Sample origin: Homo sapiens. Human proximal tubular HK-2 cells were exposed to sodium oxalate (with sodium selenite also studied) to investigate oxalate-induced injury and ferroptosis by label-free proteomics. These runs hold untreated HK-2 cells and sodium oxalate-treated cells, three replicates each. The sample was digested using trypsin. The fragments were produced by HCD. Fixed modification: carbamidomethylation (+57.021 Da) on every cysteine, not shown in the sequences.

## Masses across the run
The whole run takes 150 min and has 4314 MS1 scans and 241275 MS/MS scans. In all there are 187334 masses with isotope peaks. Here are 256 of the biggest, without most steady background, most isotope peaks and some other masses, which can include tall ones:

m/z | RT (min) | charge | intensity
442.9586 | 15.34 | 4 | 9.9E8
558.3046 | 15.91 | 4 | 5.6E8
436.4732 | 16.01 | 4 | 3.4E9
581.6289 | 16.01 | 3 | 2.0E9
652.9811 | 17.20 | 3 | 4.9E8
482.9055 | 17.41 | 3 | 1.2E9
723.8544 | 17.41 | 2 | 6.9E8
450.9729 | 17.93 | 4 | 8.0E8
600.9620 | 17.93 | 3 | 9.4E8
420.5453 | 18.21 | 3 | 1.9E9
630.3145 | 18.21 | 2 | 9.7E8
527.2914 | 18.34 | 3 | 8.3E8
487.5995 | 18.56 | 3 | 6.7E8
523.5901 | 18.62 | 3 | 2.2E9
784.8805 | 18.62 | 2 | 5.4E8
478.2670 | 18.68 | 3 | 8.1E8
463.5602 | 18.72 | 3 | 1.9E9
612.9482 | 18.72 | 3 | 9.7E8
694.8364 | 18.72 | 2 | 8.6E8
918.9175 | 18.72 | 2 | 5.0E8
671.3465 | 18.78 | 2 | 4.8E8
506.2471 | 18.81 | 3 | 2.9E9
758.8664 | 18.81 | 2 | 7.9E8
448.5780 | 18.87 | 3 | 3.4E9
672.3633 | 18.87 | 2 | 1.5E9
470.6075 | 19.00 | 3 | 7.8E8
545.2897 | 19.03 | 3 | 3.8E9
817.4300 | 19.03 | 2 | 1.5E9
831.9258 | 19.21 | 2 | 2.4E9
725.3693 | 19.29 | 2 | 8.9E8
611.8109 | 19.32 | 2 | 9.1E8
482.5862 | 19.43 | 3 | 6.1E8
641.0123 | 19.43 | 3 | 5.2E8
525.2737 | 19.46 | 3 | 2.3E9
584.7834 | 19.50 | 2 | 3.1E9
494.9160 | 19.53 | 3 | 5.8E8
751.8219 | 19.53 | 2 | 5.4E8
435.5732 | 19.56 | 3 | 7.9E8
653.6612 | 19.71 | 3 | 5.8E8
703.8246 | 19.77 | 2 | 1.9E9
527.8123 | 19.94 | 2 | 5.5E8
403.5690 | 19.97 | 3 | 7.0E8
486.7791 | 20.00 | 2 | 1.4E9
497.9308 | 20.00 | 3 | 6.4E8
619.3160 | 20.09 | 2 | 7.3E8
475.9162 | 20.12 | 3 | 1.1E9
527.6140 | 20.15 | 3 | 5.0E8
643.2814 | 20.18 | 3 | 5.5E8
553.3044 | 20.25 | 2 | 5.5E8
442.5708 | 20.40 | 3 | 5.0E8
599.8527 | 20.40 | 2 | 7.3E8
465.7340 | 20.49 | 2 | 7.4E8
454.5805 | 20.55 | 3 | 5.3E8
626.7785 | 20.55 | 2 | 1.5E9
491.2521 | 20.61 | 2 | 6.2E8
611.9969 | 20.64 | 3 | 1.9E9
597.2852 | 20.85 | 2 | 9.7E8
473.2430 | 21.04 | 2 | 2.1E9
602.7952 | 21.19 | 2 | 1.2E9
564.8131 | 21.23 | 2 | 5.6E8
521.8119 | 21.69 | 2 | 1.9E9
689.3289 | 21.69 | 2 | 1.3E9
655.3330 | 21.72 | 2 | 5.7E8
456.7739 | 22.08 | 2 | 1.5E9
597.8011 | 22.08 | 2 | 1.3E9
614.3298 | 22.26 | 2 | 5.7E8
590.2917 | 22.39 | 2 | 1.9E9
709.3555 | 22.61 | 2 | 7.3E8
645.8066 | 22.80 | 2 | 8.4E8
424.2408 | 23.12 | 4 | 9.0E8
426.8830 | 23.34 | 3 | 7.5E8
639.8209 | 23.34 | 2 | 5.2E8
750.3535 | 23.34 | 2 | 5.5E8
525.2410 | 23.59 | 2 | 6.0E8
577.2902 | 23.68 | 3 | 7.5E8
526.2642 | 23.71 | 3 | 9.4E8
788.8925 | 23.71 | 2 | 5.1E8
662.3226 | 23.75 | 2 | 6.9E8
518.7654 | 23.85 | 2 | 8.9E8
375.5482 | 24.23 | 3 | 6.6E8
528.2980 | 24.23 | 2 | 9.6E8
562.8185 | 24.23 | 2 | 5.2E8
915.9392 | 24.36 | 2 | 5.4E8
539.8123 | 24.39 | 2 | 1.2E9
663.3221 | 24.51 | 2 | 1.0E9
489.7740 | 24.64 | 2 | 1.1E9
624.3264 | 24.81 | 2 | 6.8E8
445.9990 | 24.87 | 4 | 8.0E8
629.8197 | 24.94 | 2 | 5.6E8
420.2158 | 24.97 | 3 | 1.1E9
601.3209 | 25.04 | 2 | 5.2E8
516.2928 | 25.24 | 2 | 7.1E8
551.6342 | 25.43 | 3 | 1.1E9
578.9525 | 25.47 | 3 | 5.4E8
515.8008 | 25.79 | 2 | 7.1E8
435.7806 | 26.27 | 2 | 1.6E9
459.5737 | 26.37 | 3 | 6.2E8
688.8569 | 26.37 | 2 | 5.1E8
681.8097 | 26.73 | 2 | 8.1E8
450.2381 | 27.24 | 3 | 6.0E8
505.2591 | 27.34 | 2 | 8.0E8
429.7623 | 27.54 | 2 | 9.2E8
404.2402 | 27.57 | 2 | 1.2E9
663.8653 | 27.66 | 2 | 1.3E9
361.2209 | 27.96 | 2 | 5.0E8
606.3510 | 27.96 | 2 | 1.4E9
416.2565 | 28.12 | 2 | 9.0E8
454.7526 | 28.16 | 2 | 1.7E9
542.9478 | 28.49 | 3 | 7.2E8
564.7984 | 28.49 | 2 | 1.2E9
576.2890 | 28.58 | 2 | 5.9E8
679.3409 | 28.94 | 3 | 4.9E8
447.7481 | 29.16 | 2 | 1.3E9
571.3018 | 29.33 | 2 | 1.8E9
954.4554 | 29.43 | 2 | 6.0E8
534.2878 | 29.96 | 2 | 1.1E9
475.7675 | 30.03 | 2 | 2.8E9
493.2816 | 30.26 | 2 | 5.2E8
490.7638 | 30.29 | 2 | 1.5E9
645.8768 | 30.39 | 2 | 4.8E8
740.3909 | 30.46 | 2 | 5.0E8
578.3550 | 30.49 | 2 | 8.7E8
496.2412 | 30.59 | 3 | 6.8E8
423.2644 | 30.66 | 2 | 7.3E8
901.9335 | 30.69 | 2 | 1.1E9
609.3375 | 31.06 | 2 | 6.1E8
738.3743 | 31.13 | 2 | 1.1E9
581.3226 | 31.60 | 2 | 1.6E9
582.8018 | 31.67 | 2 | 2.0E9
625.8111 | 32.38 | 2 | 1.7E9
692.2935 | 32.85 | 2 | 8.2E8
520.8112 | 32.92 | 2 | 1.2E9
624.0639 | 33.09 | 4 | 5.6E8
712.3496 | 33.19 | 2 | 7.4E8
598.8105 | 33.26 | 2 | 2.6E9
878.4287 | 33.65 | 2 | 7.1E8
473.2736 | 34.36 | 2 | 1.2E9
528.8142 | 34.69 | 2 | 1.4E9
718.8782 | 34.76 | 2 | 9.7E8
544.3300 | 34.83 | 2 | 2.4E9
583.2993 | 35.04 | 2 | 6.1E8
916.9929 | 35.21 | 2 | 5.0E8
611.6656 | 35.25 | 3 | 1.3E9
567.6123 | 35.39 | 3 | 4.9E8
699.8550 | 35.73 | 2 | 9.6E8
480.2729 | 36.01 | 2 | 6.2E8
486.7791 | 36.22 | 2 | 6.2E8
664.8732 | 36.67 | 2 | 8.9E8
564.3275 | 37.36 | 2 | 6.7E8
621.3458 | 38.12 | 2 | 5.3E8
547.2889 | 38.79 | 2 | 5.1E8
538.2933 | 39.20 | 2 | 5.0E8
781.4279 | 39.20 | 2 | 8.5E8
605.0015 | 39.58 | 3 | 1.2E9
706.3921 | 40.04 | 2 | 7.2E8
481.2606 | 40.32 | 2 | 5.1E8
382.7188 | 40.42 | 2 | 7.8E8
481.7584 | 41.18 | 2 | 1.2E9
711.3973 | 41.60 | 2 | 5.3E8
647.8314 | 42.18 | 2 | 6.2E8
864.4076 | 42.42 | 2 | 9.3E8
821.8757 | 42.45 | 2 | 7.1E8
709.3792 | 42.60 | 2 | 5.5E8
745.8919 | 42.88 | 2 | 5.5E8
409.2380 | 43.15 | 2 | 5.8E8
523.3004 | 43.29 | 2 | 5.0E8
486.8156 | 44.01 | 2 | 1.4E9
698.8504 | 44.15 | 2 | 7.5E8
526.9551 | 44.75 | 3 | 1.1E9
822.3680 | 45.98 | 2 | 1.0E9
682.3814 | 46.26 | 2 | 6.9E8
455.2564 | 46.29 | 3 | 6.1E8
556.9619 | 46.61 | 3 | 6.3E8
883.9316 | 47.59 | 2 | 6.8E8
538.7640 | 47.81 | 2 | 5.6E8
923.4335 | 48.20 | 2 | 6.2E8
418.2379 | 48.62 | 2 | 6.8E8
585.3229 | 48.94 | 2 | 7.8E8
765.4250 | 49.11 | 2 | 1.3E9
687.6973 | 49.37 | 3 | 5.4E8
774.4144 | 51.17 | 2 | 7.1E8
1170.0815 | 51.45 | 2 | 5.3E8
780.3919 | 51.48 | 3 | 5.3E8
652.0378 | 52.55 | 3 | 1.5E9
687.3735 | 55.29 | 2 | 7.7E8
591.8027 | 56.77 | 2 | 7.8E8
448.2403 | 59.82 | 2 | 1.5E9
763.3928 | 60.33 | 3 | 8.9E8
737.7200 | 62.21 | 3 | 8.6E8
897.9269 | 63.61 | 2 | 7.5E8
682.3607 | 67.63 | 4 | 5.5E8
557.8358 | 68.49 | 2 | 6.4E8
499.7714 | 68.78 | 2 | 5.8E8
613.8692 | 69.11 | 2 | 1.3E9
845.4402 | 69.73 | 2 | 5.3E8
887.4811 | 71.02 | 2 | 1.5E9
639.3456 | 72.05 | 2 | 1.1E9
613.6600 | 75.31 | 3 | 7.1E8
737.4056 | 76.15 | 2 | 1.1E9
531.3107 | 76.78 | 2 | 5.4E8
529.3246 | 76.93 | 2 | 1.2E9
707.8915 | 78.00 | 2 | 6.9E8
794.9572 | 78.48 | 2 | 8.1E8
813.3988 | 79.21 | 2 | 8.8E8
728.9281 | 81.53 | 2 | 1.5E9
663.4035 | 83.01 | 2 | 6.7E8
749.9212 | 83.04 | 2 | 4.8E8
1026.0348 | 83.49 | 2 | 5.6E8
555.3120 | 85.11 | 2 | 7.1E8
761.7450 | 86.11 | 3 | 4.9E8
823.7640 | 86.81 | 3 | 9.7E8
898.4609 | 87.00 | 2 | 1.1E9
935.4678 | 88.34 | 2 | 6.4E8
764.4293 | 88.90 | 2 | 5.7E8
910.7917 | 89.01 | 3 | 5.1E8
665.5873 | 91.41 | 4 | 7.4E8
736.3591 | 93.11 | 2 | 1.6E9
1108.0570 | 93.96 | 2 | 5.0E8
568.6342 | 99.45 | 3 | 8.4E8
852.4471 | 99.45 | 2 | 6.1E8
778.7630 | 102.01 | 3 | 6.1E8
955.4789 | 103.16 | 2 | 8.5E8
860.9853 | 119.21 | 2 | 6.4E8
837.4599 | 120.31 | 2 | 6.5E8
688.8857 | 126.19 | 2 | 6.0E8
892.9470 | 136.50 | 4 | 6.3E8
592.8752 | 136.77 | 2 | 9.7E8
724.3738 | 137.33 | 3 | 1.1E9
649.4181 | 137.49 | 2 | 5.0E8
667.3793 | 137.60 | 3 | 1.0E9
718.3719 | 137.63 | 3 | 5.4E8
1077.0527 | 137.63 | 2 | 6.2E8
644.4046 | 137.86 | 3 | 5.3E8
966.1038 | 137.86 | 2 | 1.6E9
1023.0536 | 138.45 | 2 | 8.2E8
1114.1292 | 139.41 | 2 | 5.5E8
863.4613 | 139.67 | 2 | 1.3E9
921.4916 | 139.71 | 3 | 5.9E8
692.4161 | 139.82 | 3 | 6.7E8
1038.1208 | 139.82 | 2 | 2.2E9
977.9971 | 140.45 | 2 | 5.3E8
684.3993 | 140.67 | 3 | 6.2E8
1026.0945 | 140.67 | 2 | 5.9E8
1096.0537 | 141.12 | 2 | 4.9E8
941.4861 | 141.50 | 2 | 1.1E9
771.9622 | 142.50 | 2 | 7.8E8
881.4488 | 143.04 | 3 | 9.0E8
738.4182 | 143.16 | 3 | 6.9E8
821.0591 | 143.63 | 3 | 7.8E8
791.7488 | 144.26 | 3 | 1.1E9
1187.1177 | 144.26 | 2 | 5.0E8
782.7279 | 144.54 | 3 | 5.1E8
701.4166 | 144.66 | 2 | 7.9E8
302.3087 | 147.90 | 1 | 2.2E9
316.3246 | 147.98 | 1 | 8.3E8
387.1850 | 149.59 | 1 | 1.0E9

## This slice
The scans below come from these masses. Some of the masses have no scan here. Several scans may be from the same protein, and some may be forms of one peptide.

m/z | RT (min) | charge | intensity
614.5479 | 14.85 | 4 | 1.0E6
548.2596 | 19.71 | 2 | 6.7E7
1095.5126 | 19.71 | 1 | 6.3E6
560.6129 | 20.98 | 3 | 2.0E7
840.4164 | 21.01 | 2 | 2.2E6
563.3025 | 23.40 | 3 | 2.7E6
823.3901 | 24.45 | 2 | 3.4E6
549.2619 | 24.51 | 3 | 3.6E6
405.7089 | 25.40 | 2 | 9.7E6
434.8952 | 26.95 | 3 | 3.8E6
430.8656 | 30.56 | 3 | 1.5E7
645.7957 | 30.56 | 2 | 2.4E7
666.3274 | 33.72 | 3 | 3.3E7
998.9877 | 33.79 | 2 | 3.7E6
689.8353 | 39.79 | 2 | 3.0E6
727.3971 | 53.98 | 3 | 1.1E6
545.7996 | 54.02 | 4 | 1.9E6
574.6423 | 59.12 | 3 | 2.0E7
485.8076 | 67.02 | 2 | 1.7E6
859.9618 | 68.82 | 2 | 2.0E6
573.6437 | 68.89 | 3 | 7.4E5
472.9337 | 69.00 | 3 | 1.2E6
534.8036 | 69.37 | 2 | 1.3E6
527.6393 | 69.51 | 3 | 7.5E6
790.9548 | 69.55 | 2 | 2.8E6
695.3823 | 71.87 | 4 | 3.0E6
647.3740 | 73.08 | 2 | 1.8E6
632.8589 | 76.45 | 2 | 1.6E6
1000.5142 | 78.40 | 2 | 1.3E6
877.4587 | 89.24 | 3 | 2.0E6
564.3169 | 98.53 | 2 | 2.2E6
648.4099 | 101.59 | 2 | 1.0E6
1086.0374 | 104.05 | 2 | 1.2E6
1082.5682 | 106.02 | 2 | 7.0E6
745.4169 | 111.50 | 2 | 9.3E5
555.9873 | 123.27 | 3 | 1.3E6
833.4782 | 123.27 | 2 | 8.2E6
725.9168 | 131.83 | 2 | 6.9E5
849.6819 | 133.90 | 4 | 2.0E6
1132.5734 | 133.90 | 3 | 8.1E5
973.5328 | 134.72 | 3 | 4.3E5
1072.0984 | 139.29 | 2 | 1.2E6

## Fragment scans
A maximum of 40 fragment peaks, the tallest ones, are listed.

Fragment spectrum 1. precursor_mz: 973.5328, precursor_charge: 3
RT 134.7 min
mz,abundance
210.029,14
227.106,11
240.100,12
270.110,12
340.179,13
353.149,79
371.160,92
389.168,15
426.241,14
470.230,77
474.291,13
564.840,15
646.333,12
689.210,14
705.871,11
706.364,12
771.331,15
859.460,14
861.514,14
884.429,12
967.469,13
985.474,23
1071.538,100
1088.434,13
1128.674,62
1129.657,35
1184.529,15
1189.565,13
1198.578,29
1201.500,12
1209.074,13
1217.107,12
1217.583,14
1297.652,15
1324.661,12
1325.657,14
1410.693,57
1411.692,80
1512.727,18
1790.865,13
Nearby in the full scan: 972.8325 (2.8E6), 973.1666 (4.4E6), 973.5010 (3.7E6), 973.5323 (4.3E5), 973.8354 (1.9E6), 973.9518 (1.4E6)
Ions assigned:
* 564.840 = y12++
* 861.514 = y9
* 1128.674 = y12
* 1790.865 = b16
Putative IDs:
1. GEDLTSEHPLLEQVELPAVASVSASVIK	uncertain, 60%

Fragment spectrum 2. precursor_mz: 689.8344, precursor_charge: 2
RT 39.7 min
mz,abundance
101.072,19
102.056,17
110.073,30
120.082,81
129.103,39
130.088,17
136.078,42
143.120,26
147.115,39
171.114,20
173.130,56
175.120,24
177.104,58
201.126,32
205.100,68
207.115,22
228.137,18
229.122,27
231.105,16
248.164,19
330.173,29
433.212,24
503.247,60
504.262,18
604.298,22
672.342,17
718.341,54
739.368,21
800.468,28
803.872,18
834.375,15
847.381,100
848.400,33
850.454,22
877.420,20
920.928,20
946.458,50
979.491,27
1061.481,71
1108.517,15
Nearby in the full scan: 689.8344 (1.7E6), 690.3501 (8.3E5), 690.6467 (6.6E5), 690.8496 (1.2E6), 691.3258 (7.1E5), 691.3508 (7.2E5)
Ions assigned:
* 102.056 = E immonium
* 120.082 = F immonium
* 175.120 = y1
* 177.104 = a2
* 201.126 = int LD-CO
* 205.100 = b2
* 229.122 = int LD
* 433.212 = b4
* 503.247 = y4
* 604.298 = y5
* 718.341 = y6
* 847.381 = y7
* 946.458 = y8
* 1061.481 = y9
Putative IDs:
1. GFLDVENTPCAR	secure, 99%

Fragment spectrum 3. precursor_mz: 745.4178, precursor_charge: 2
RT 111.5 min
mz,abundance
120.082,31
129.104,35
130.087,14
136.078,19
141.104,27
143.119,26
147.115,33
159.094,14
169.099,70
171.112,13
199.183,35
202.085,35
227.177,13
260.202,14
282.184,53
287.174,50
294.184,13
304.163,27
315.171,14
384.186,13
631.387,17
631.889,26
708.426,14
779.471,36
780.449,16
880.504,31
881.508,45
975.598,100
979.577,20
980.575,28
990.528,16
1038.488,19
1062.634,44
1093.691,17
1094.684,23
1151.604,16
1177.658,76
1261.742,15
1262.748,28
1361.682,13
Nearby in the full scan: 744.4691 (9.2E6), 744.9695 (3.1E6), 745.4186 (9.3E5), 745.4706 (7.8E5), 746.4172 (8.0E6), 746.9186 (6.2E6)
Ions assigned:
* 120.082 = F immonium
* 304.163 = y2
* 1038.488 = y8
Putative IDs:
1. KPLLFMDLLDER	uncertain, 40%
2. KPAEAERYKLER	outside chance, 15%

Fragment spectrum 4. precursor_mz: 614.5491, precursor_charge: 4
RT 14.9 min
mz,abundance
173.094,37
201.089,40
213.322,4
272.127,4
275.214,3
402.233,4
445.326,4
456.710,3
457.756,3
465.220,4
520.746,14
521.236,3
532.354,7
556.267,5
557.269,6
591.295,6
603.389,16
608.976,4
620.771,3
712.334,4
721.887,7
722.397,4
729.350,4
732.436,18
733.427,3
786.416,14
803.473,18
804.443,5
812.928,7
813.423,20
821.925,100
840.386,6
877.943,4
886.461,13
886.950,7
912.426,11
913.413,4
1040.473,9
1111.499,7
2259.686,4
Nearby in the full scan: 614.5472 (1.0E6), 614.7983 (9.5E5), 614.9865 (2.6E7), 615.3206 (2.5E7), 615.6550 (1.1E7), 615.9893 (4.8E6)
Ions assigned: nothing assigned
Putative IDs: no confident match

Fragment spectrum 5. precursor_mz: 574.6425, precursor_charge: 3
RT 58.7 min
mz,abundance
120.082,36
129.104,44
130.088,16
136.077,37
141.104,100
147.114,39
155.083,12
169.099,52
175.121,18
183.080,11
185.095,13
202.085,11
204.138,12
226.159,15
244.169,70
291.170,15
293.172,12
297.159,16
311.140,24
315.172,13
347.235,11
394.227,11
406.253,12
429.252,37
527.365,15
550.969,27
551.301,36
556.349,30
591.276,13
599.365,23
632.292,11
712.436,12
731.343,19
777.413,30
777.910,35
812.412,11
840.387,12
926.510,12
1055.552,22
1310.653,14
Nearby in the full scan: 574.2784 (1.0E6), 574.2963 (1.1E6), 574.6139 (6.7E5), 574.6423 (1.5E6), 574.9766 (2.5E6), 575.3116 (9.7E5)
Ions assigned:
* 120.082 = F immonium
* 129.104 = y1-H2O
* 130.088 = y1-NH3
* 141.104 = a2
* 147.114 = y1
* 169.099 = b2
* 185.095 = int PS
* 202.085 = int SN
* 226.159 = y2-H2O
* 244.169 = y2
* 297.159 = int SNI-H2O
* 315.172 = int SNI
* 406.253 = y7++
* 527.365 = y5
* 777.413 = y14++
* 777.910 = y14++ 13C
* 926.510 = y8
* 1055.552 = y9
Putative IDs:
1. APPSSNIEDFHGLLPK	probable, 90%

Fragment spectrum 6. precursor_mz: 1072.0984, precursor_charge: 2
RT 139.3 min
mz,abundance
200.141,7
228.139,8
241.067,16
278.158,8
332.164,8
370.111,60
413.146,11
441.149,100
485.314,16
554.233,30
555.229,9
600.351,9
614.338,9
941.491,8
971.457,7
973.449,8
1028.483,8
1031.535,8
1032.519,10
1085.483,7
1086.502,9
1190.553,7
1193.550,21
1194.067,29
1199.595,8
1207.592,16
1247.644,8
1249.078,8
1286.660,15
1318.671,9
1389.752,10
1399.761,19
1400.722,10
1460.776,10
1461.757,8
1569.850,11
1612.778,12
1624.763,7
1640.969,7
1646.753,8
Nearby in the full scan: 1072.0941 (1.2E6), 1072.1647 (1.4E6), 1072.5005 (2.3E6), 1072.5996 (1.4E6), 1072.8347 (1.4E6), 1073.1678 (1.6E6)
Ions assigned:
* 600.351 = y6
* 1247.644 = y12
* 1318.671 = y13
* 1460.776 = y15
Putative IDs:
1. SAAGIGLLAAATQSLSMPASLGR	uncertain, 60%

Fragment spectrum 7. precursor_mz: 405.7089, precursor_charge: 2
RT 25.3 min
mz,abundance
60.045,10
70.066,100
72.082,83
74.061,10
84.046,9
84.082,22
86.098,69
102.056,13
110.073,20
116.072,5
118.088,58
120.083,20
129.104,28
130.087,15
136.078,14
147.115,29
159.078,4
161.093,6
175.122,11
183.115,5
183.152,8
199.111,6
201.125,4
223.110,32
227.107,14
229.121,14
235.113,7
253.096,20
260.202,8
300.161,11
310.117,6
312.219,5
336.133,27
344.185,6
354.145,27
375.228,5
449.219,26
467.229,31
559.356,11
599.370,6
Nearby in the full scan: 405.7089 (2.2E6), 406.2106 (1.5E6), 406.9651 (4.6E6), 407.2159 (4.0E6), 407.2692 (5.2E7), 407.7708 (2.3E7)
Ions assigned:
* 70.066 = P immonium
* 72.082 = V immonium
* 74.061 = T immonium
* 84.046 = E-H2O immonium
* 86.098 = L/I immonium
* 102.056 = E immonium
* 110.073 = H immonium
* 118.088 = y1
* 199.111 = int PE-CO
* 227.107 = int PE
* 229.121 = y2-H2O
* 253.096 = b2
* 336.133 = b3-H2O
* 344.185 = y3
* 354.145 = b3
* 449.219 = b4-H2O
* 467.229 = b4
Putative IDs:
1. DHTIPEV	probable, 85%

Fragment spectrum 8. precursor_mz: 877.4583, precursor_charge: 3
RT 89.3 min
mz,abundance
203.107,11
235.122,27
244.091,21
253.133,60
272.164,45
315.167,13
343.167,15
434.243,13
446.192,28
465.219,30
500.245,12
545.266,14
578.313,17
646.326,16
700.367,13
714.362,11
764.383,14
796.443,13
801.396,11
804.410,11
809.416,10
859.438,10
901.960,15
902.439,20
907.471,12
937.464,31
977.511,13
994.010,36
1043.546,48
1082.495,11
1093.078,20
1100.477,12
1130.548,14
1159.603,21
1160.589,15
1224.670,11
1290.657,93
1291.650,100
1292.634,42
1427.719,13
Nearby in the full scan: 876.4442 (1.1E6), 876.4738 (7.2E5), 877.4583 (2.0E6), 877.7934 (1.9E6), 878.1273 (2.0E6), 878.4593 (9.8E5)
Ions assigned:
* 203.107 = b2
* 343.167 = int NEV
* 446.192 = b4
* 465.219 = y4
* 545.266 = b5
* 578.313 = y5
* 714.362 = y13++
* 901.960 = y16++
* 937.464 = y17++
* 977.511 = y9
* 994.010 = y18++
* 1043.546 = y19++
* 1093.078 = y20++
* 1290.657 = y12
* 1291.650 = y12 13C
* 1427.719 = y13
Putative IDs:
1. TTNEVVLAVEFHPTDANTIITCGK	probable, 90%

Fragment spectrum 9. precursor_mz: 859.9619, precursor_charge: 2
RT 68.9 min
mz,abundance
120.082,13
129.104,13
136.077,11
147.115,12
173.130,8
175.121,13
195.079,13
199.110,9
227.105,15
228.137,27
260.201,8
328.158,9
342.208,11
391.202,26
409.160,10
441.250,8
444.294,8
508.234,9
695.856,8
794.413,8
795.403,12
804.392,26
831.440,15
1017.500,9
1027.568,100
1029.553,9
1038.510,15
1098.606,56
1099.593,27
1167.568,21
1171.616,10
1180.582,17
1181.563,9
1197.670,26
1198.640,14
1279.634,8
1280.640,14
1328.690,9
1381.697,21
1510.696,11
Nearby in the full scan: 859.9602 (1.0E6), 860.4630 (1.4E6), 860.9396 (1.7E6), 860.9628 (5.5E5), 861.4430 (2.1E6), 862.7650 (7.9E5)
Ions assigned:
* 136.077 = Y immonium
* 175.121 = y1
* 228.137 = b2
* 391.202 = b3
* 409.160 = int NYM
* 444.294 = y4
* 794.413 = y15-H2O++
* 831.440 = y8
* 1027.568 = y10
* 1098.606 = y11
* 1197.670 = y12
* 1328.690 = y13
Putative IDs:
1. INYMVAPVTGNDVGIR	secure, 99%

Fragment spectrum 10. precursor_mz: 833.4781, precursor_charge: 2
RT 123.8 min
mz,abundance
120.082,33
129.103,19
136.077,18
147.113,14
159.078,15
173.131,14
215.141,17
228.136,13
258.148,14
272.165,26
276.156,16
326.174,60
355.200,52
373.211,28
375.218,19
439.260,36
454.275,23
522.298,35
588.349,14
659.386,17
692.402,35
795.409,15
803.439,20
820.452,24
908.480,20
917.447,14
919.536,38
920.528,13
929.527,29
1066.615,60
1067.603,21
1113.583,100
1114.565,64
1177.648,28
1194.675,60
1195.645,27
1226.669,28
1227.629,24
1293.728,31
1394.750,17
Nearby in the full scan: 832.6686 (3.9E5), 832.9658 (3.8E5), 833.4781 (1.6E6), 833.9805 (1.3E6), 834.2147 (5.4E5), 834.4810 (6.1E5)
Ions assigned:
* 120.082 = F immonium
* 129.103 = y1-H2O
* 147.113 = y1
* 159.078 = b2
* 215.141 = int LT
* 228.136 = int VQ
* 258.148 = y2-H2O
* 272.165 = b3
* 276.156 = y2
* 355.200 = b4-H2O
* 373.211 = b4
* 375.218 = y3
* 454.275 = b5-H2O
* 522.298 = y4
* 692.402 = y6
* 803.439 = y7-NH3
* 820.452 = y7
* 919.536 = y8
* 1066.615 = y9
* 1177.648 = y10-NH3
* 1194.675 = y10
* 1293.728 = y11
* 1394.750 = y12
Putative IDs:
1. SALTVQFVQGIFVEK	secure, 99%

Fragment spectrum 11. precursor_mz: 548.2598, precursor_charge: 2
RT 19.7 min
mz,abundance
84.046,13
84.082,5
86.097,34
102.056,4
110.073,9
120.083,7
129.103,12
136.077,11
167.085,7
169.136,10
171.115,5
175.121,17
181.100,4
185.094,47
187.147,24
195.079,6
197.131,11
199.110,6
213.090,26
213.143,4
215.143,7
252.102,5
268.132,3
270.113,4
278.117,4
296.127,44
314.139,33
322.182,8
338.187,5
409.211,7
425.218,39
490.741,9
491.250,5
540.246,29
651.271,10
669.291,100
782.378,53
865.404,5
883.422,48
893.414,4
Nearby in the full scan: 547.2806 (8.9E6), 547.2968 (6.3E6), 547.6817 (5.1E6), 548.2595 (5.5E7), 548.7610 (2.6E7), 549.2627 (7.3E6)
Ions assigned:
* 84.046 = E-H2O immonium
* 86.097 = L/I immonium
* 102.056 = E immonium
* 136.077 = Y immonium
* 171.115 = int PT-CO
* 175.121 = y1
* 181.100 = int PT-H2O
* 185.094 = a2
* 187.147 = int TI-CO
* 195.079 = b2-H2O
* 197.131 = int TI-H2O
* 199.110 = int PT
* 213.090 = b2
* 215.143 = int TI
* 296.127 = b3-H2O
* 314.139 = b3
* 338.187 = y2
* 409.211 = b4-H2O
* 425.218 = y3
* 490.741 = y8++
* 540.246 = y4
* 651.271 = y5-H2O
* 669.291 = y5
* 782.378 = y6
* 865.404 = y7-H2O
* 883.422 = y7
Putative IDs:
1. DPTIEDSYR	secure, 99%

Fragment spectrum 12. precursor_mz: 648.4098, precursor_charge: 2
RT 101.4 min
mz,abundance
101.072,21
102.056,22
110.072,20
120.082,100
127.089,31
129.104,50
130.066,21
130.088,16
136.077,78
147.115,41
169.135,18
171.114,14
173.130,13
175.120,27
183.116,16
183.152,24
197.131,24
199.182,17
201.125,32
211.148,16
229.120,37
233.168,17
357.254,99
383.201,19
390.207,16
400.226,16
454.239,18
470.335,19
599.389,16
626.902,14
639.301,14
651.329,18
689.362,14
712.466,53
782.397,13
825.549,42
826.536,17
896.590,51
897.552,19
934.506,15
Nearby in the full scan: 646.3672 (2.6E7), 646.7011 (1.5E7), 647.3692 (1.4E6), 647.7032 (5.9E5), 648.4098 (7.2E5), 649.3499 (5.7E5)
Ions assigned: nothing assigned
Putative IDs: unassigned

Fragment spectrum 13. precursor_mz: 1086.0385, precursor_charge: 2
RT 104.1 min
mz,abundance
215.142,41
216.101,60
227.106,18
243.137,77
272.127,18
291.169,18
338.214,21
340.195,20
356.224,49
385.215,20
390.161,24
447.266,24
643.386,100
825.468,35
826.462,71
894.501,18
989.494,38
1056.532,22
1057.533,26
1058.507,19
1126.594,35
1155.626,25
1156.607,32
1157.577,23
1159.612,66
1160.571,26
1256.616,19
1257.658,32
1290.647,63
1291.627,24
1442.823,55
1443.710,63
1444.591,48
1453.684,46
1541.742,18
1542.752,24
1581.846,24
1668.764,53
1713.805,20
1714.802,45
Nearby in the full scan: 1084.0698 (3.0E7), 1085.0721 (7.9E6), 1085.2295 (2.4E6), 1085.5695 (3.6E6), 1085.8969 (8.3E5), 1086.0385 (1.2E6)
Ions assigned:
* 390.161 = b3
* 989.494 = y8
* 1159.612 = y10
* 1290.647 = y11
* 1453.684 = y12
* 1668.764 = y14
Putative IDs:
1. YPELSQYMGLSLNEEEIR	favoured, 80%

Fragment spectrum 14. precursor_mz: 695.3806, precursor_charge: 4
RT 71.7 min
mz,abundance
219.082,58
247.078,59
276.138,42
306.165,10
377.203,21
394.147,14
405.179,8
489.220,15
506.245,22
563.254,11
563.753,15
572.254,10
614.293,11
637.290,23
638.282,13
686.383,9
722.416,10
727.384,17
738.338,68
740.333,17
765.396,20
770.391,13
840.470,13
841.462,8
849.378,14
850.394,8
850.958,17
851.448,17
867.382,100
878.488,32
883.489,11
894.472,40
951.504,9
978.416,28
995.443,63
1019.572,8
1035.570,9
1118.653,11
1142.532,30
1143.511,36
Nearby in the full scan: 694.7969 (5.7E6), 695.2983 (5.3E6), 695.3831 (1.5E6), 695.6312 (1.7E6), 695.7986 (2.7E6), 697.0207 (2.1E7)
Ions assigned:
* 765.396 = b8
* 850.958 = y15++
* 878.488 = b9
* 894.472 = y16++
* 1019.572 = y8
Putative IDs:
1. TVAHSPTALISGGTDTHLVFRPLMEK	uncertain, 60%

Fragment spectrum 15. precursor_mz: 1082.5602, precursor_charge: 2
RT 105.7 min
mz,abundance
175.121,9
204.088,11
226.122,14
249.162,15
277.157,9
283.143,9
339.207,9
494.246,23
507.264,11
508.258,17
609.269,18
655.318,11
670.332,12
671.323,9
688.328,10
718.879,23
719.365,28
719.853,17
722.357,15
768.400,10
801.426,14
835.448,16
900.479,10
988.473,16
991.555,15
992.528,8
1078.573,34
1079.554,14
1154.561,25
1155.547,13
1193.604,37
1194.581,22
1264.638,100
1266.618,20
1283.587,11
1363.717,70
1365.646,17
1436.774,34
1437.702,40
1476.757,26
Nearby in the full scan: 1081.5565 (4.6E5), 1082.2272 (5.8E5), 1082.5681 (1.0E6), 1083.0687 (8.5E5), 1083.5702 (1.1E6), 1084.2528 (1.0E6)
Ions assigned:
* 175.121 = y1
* 226.122 = int PQ
* 249.162 = a2
* 277.157 = b2
* 283.143 = int GPQ
* 339.207 = int PQL
* 494.246 = y4
* 609.269 = y5
* 670.332 = b6-H2O
* 671.323 = b6-NH3
* 688.328 = b6
* 722.357 = y6
* 801.426 = b7
* 835.448 = y7
* 900.479 = b8
* 991.555 = y9
* 1078.573 = y10
* 1193.604 = y11
* 1264.638 = y12
* 1363.717 = y13
* 1476.757 = y14
Putative IDs:
1. LYEGPQLVADSGVIIDTSMR	probable, 90%

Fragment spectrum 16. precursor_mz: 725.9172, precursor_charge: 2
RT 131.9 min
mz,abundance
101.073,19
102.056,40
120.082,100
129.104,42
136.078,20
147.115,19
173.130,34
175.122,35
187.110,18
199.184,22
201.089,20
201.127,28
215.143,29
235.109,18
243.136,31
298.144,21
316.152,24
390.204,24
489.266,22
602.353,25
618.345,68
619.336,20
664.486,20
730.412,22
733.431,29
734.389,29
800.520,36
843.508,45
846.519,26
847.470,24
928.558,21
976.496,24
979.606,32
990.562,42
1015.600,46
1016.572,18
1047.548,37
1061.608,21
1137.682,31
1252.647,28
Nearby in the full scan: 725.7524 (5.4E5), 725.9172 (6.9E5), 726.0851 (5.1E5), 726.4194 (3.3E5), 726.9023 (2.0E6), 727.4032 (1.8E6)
Ions assigned:
* 101.073 = Q immonium
* 102.056 = a1
* 120.082 = F immonium
* 175.122 = y1
* 215.143 = a2
* 243.136 = b2
* 390.204 = b3
* 733.431 = y6
* 846.519 = y7
* 1061.608 = y9
Putative IDs:
1. ELFSQLFIQAVR	uncertain, 55%

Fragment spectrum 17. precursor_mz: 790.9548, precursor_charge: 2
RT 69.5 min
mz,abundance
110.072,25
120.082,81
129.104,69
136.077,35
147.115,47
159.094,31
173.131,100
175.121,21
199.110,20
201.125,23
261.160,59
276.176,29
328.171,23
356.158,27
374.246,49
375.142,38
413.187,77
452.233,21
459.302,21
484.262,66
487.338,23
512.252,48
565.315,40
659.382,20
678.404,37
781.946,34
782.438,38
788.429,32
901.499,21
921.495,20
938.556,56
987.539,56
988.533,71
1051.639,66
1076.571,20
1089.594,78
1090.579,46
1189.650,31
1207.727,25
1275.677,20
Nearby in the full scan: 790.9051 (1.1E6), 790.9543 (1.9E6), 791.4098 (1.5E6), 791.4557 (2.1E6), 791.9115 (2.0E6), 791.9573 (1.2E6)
Ions assigned:
* 110.072 = H immonium
* 120.082 = F immonium
* 129.104 = y1-H2O
* 147.115 = y1
* 173.131 = int IS-CO
* 199.110 = a2
* 201.125 = int IS
* 261.160 = y2
* 374.246 = y3
* 413.187 = b4-H2O
* 452.233 = int ISNH
* 512.252 = b5-H2O
* 781.946 = parent-H2O++
* 782.438 = parent-NH3++
* 938.556 = y8
* 1051.639 = y9
* 1076.571 = b10-H2O
* 1189.650 = b11-H2O
* 1207.727 = y11
Putative IDs:
1. EPFGVISNHLILNK	probable, 90%

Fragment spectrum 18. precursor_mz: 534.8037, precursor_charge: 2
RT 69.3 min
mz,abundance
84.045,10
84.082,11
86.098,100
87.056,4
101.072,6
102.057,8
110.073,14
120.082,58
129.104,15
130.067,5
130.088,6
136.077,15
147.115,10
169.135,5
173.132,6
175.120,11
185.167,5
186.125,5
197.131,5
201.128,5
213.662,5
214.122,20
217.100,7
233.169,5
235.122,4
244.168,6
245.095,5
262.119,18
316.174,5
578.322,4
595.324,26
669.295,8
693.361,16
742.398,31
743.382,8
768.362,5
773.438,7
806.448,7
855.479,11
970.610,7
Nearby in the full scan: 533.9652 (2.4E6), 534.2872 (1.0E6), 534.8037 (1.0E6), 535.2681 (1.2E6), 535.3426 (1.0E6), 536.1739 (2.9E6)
Ions assigned:
* 86.098 = L/I immonium
* 87.056 = a2
* 120.082 = F immonium
* 136.077 = Y immonium
* 175.120 = y1
* 186.125 = a3
* 214.122 = b3
* 595.324 = y5
* 742.398 = y6
* 855.479 = y7
Putative IDs:
1. GGVLFGLYSR	favoured, 75%

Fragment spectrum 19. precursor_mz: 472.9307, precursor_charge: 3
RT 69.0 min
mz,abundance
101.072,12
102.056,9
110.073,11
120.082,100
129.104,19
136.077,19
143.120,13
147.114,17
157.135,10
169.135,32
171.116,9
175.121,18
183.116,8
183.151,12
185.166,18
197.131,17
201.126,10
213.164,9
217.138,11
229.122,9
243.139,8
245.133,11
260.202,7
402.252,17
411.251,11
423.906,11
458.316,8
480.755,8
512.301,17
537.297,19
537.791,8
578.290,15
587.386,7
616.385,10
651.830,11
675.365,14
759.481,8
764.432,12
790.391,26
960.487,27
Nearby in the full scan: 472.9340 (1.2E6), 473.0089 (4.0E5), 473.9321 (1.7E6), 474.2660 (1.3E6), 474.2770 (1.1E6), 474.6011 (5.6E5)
Ions assigned:
* 110.073 = H immonium
* 120.082 = F immonium
* 136.077 = Y immonium
* 143.120 = int LG-CO
* 169.135 = int PV-CO
* 171.116 = int LG
* 175.121 = y1
* 185.166 = int VL-CO
* 197.131 = int PV
* 201.126 = int ID-CO
* 213.164 = int VL
* 217.138 = a2
* 229.122 = int ID
* 245.133 = b2
* 411.251 = y3
* 423.906 = y11+++
* 480.755 = y8++
* 512.301 = y4
* 537.297 = y9++
* 675.365 = y5
* 790.391 = y6
Putative IDs:
1. FPVLGIDYTHVR	probable, 90%

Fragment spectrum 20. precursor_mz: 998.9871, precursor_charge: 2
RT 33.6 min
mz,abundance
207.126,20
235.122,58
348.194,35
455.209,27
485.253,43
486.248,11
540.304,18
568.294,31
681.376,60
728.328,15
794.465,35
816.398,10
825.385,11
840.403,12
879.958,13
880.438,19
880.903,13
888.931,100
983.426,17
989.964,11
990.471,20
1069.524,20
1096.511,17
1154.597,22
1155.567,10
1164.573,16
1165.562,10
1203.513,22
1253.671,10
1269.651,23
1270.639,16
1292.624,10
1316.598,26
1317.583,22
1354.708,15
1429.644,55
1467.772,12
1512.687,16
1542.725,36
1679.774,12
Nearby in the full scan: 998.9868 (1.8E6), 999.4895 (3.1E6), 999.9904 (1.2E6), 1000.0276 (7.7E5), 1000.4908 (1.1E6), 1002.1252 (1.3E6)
Ions assigned:
* 207.126 = int PH-CO
* 235.122 = int PH
* 348.194 = y3
* 455.209 = b4
* 485.253 = y4
* 568.294 = b5
* 681.376 = y6
* 728.328 = b6
* 794.465 = y7
* 816.398 = b14-H2O++
* 825.385 = b14++
* 840.403 = y14++
* 880.438 = y15-NH3++
* 888.931 = y15++
* 989.964 = parent-H2O++
* 990.471 = parent-NH3++
* 1069.524 = y9
* 1164.573 = y10-H2O
* 1165.562 = y10-NH3
* 1203.513 = b10
* 1269.651 = y11
* 1316.598 = b11
* 1429.644 = y12
* 1512.687 = b13
* 1542.725 = y13
* 1679.774 = y14
Putative IDs:
1. GYPHLCSICDLPVHSNK	secure, 99%

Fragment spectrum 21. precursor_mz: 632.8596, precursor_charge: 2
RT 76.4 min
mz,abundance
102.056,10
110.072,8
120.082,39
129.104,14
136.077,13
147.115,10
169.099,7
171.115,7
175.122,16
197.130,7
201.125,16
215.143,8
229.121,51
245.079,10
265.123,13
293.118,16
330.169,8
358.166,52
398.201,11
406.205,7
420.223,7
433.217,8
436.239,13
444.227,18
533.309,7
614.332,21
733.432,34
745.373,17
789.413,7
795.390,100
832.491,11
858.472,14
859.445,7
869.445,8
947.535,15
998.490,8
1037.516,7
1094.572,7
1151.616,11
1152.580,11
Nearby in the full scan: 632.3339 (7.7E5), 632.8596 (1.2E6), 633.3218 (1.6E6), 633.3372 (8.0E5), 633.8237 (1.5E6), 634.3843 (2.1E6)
Ions assigned:
* 120.082 = F immonium
* 171.115 = b2
* 175.122 = y1
* 420.223 = y4
* 433.217 = b4
* 533.309 = y5
* 733.432 = y7
* 832.491 = y8
* 947.535 = y9
* 1094.572 = y10
* 1151.616 = y11
Putative IDs:
1. IGFDVVTLSGTR	secure, 99%

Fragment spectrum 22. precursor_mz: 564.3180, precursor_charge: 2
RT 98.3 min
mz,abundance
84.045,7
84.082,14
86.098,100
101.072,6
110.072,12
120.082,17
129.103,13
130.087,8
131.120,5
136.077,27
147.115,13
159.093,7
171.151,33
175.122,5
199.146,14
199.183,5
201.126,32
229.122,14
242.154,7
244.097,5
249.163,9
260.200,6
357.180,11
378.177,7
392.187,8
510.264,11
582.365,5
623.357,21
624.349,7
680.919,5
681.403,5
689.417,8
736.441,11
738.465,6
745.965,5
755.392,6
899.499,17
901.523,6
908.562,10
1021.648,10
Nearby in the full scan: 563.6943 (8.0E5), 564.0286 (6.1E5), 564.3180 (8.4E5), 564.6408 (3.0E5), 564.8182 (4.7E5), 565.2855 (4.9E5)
Ions assigned:
* 86.098 = L/I immonium
* 120.082 = F immonium
* 136.077 = Y immonium
* 175.122 = y1
* 201.126 = a2
* 229.122 = b2
* 392.187 = b3
* 510.264 = y4
* 623.357 = y5
* 736.441 = y6
* 899.499 = y7
Putative IDs:
1. DIYLLSTFR	secure, 99%

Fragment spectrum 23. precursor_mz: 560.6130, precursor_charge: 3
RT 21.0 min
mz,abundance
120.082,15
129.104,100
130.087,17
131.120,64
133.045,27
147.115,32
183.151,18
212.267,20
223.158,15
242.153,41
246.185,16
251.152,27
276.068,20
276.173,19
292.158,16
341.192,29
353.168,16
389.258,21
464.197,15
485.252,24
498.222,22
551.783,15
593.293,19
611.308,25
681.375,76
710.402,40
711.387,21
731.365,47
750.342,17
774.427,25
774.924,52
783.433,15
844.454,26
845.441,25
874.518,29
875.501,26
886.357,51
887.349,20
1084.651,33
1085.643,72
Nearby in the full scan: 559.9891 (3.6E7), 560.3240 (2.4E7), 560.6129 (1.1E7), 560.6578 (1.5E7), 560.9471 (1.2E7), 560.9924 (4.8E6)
Relative to scan 20, the neutral mass is about 317.14 Da lighter. Shared peaks include scan 20's y4 and y6. Shifted by that mass: scan 20's b5 to 251.152 (b2 here), b10 to 886.357 (b7 here).
Ions assigned:
* 129.104 = y1-H2O
* 130.087 = y1-NH3
* 133.045 = C(cam) immonium
* 147.115 = y1
* 223.158 = a2
* 251.152 = b2
* 341.192 = y6++
* 485.252 = y4
* 498.222 = b4
* 593.293 = b5-H2O
* 611.308 = b5
* 681.375 = y6
* 886.357 = b7
Putative IDs:
1. HLCSICDLPVHSNK	secure, 99%

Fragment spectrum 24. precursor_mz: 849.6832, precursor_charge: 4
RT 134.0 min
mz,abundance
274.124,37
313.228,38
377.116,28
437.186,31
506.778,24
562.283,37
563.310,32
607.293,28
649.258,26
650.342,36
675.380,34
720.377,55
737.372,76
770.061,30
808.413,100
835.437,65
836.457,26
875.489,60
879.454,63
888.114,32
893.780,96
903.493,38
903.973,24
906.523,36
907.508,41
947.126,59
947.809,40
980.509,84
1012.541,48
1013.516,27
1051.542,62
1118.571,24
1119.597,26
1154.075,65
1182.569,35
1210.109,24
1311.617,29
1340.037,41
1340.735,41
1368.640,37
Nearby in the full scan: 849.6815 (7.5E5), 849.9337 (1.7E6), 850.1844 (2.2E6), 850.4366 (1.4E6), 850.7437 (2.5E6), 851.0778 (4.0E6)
Ions assigned:
* 506.778 = y9++
* 562.283 = y5
* 563.310 = y10++
* 675.380 = y6
* 875.489 = y8
* 893.780 = y25+++
* 903.493 = y17++
* 947.126 = y26+++
* 1012.541 = y9
* 1154.075 = y22++
Putative IDs:
1. VGALSECPFQGDESIHSAVTNALHSILGEQTK	probable, 90%

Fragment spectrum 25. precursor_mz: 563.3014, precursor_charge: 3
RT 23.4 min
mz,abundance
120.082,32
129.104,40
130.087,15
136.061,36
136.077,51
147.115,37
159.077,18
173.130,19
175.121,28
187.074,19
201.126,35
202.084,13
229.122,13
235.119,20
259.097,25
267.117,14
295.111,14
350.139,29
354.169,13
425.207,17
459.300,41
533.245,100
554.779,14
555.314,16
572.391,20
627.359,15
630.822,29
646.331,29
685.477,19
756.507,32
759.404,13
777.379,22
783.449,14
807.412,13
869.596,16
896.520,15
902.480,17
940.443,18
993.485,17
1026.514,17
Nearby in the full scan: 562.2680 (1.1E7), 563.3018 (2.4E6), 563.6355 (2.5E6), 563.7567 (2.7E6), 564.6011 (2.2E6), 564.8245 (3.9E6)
Ions assigned:
* 129.104 = y1-H2O
* 130.087 = y1-NH3
* 136.077 = Y immonium
* 147.115 = y1
* 173.130 = a2
* 201.126 = b2
* 630.822 = y12++
* 1026.514 = y10
Putative IDs:
1. LSNLPHSGYSDSAVLK	favoured, 70%

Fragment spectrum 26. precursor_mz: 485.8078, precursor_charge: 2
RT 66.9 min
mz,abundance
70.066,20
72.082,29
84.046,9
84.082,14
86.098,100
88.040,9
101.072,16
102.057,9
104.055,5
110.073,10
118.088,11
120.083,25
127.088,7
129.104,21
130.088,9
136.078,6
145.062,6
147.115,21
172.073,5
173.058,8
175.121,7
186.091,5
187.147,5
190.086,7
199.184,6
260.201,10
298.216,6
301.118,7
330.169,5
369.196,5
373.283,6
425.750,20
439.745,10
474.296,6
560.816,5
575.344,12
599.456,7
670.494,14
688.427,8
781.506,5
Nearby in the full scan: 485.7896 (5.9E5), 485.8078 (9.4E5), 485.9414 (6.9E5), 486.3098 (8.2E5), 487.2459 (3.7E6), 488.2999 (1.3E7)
Ions assigned:
* 84.046 = Q-NH3 immonium
* 84.082 = K-NH3 immonium
* 86.098 = L/I immonium
* 88.040 = a1
* 101.072 = Q immonium
* 129.104 = y1-H2O
* 130.088 = y1-NH3
* 145.062 = a2
* 147.115 = y1
* 173.058 = b2
* 186.091 = int GQ
* 260.201 = y2
* 298.216 = int ALL
* 301.118 = b3
* 373.283 = y3
* 599.456 = y5
* 670.494 = y6
Putative IDs:
1. DGQALLLLK	secure, 99%

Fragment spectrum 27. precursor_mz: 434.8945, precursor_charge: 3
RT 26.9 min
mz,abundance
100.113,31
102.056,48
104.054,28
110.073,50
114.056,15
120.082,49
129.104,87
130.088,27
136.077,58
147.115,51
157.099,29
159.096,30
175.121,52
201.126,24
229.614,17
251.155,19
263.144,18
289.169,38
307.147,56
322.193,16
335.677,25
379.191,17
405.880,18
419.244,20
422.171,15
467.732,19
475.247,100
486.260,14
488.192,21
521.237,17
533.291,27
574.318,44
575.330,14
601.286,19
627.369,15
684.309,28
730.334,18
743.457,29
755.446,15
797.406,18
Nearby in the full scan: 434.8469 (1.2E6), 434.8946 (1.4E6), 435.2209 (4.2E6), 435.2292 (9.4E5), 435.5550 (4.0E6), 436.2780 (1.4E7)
Ions assigned:
* 110.073 = H immonium
* 129.104 = y1-H2O
* 130.088 = y1-NH3
* 136.077 = Y immonium
* 147.115 = y1
* 157.099 = a2
* 307.147 = y2
* 322.193 = int ALH
* 405.880 = y10+++
* 419.244 = int PALH
* 422.171 = y3
* 467.732 = y7++
* 521.237 = y4
* 684.309 = y5
* 797.406 = y6
Putative IDs:
1. SPALHLYVDCK	secure, 99%

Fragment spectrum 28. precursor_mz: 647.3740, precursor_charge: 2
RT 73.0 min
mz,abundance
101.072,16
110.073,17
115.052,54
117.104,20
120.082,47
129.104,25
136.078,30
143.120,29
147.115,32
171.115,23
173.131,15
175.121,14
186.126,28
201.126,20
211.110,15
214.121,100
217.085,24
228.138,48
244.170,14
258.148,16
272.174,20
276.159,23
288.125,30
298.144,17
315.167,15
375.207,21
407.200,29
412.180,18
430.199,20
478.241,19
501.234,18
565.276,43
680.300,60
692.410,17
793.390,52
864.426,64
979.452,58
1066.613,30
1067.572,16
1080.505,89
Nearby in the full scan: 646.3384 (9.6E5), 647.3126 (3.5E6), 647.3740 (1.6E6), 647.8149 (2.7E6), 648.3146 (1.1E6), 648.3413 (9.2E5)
Compared with scan 10, the neutral mass is about 372.21 Da lighter. Recurring here: that scan's y1, y2, y6 and y9.
Ions assigned:
* 101.072 = Q immonium
* 120.082 = F immonium
* 129.104 = y1-H2O
* 147.115 = y1
* 211.110 = b2-NH3
* 228.138 = b2
* 258.148 = y2-H2O
* 276.159 = y2
* 375.207 = b3
* 692.410 = y6
* 1066.613 = y9
Putative IDs:
1. VQFVQGIFVEK	secure, 99%

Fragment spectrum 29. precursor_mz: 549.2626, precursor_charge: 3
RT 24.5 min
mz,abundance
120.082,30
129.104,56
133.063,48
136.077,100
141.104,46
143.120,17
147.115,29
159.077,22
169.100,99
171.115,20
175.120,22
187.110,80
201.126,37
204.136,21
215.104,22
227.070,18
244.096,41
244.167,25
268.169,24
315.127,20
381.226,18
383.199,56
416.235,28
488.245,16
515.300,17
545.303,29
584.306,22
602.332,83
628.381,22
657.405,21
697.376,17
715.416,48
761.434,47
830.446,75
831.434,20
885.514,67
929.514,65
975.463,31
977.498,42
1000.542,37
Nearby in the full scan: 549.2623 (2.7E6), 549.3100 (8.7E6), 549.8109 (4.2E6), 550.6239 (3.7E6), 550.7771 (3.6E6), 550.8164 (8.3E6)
Ions assigned:
* 129.104 = y1-H2O
* 136.077 = Y immonium
* 147.115 = y1
* 187.110 = y2-NH3
* 204.136 = y2
* 227.070 = b2-NH3
* 244.096 = b2
* 697.376 = y6
* 975.463 = y8
Putative IDs:
1. DQGADAIYDHINEGK	probable, 90%

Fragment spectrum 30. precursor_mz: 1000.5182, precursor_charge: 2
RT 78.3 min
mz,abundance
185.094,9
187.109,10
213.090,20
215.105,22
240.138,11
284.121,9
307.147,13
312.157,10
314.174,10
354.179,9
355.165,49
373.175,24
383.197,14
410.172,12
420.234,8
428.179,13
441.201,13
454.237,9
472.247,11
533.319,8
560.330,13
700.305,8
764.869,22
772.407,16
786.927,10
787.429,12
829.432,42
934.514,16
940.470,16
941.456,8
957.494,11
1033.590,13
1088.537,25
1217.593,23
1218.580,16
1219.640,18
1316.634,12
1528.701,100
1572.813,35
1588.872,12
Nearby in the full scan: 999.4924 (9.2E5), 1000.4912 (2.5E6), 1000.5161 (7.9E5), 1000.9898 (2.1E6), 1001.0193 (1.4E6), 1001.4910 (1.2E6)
Ions assigned:
* 185.094 = a2
* 213.090 = b2
* 307.147 = y2
* 354.179 = int QPQ
* 410.172 = b4-H2O
* 420.234 = y3
* 428.179 = b4
* 533.319 = y4
* 786.927 = y13++
* 787.429 = y13++ 13C
* 934.514 = y8
* 1033.590 = y9
* 1219.640 = y10
* 1572.813 = y13
Putative IDs:
1. DPSQPQQWVSSQVLLCK	secure, 99%

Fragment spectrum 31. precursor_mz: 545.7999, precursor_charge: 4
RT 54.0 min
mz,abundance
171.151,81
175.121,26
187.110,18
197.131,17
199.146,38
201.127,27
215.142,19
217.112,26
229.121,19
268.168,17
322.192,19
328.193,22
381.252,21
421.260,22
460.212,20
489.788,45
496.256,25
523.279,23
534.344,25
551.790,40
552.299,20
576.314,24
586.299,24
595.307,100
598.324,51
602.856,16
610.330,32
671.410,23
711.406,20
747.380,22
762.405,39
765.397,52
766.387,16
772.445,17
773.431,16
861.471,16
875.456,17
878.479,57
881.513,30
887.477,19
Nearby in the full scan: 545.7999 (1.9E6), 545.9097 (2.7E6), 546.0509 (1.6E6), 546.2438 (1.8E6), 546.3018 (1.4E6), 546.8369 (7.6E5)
Ions assigned:
* 175.121 = y1
* 201.127 = b2
* 322.192 = y2
* 421.260 = y3
* 496.256 = b5
* 523.279 = y9++
* 534.344 = y4
* 551.790 = y10++
* 586.299 = y11-H2O++
* 595.307 = y11++
* 671.410 = y5
* 747.380 = b8-H2O
* 765.397 = b8
* 772.445 = y6
* 878.479 = b9
* 887.477 = y7
Putative IDs:
1. TVAHSPTALISGGTDTHLVFR	secure, 99%

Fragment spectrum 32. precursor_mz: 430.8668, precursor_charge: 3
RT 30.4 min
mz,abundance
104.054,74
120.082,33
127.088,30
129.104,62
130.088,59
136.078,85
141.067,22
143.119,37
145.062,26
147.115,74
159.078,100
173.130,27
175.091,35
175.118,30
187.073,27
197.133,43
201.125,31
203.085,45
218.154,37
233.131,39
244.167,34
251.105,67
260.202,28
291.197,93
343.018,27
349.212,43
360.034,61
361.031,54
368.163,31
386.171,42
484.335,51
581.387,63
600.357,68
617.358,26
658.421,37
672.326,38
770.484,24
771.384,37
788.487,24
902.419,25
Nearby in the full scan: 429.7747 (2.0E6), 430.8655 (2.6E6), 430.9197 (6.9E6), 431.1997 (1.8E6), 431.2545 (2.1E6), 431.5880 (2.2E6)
Ions assigned:
* 104.054 = M immonium
* 129.104 = y1-H2O
* 130.088 = y1-NH3
* 147.115 = y1
* 159.078 = a2
* 187.073 = b2
* 260.202 = y2
* 672.326 = y5
* 771.384 = y6
* 902.419 = y7
Putative IDs:
1. DAMAMVDHCLK	secure, 99%

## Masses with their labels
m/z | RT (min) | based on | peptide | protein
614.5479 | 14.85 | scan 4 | unknown | -
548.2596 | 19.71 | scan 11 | DPTIEDSYR | RAP1B (or a close relative)
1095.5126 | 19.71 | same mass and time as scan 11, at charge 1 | DPTIEDSYR | RAP1B (or a close relative)
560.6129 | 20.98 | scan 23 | HLCSICDLPVHSNK | MATR3
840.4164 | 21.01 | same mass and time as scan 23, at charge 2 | HLCSICDLPVHSNK | MATR3
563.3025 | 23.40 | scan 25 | LSNLPHSGYSDSAVLK (uncertain) | MATR3, if the peptide is right
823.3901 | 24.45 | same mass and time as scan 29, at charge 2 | DQGADAIYDHINEGK | UQCR10
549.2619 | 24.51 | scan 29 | DQGADAIYDHINEGK | UQCR10
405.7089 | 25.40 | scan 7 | DHTIPEV | SDCBP
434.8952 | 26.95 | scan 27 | SPALHLYVDCK | THBS3
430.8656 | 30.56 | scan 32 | DAMAMVDHCLK | MATR3
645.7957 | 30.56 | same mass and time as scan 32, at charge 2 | DAMAMVDHCLK | MATR3
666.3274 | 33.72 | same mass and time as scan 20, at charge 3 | GYPHLCSICDLPVHSNK | MATR3
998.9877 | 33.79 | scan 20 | GYPHLCSICDLPVHSNK | MATR3
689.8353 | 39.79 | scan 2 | GFLDVENTPCAR | COX20
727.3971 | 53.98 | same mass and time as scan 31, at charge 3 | TVAHSPTALISGGTDTHLVFR | UTP4
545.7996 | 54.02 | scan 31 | TVAHSPTALISGGTDTHLVFR | UTP4
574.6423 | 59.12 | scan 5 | APPSSNIEDFHGLLPK | MATR3
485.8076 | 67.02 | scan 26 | DGQALLLLK | PHC3 (or a close relative)
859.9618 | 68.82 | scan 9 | INYMVAPVTGNDVGIR | SDCBP
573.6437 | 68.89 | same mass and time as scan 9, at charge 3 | INYMVAPVTGNDVGIR | SDCBP
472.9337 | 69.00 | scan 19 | FPVLGIDYTHVR | SLC9A1
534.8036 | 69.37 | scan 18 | GGVLFGLYSR (uncertain) | THBS3, if the peptide is right
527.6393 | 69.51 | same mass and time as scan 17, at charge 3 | EPFGVISNHLILNK | MATR3
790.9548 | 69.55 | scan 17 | EPFGVISNHLILNK | MATR3
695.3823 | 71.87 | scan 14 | TVAHSPTALISGGTDTHLVFRPLMEK (uncertain) | UTP4, if the peptide is right
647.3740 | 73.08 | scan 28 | VQFVQGIFVEK | RAP1B (or a close relative)
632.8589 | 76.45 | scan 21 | IGFDVVTLSGTR | NTPCR
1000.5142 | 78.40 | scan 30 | DPSQPQQWVSSQVLLCK | TMEM201
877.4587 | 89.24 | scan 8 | TTNEVVLAVEFHPTDANTIITCGK | EML4
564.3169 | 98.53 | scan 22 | DIYLLSTFR | THBS3
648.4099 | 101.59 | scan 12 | unknown | -
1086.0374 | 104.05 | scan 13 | YPELSQYMGLSLNEEEIR (uncertain) | SDCBP, if the peptide is right
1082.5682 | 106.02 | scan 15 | LYEGPQLVADSGVIIDTSMR | THBS3
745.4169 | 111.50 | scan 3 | KPLLFMDLLDER (only a guess) | UTP4, if the peptide is right
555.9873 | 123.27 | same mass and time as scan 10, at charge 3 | SALTVQFVQGIFVEK | RAP1B (or a close relative)
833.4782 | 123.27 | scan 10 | SALTVQFVQGIFVEK | RAP1B (or a close relative)
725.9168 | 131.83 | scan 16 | ELFSQLFIQAVR (uncertain) | NTPCR, if the peptide is right
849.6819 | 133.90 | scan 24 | VGALSECPFQGDESIHSAVTNALHSILGEQTK | THBS3
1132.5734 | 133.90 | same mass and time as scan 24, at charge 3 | VGALSECPFQGDESIHSAVTNALHSILGEQTK | THBS3
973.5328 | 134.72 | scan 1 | GEDLTSEHPLLEQVELPAVASVSASVIK (uncertain) | PHC3, if the peptide is right
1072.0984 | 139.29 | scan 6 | SAAGIGLLAAATQSLSMPASLGR (uncertain) | MATR3, if the peptide is right

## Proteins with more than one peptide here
- Scans 5, 17, 20, 23 and 32: 5 peptides of Matrin-3 (MATR3, P43243). These scans cover residues 272-304, 420-433 and 544-554 of its 847 residues. Scans 6 and 25 may belong here too.
- Scans 7 and 9: 2 peptides of Syntenin-1 (SDCBP, O00560). These scans cover residues 89-104 and 292-298 of its 298 residues. Scan 13 may belong here too.
- Scans 10, 11 and 28: 3 peptides of Ras-related protein Rap-1b (RAP1B, P61224). These scans cover residues 17-31 and 33-41 of its 184 residues. Each could also come from a close relative.
- Scans 15, 22, 24 and 27: 4 peptides of Thrombospondin-3 (THBS3, P49746). These scans cover residues 55-63, 136-146, 198-229 and 894-913 of its 956 residues. Scan 18 may belong here too.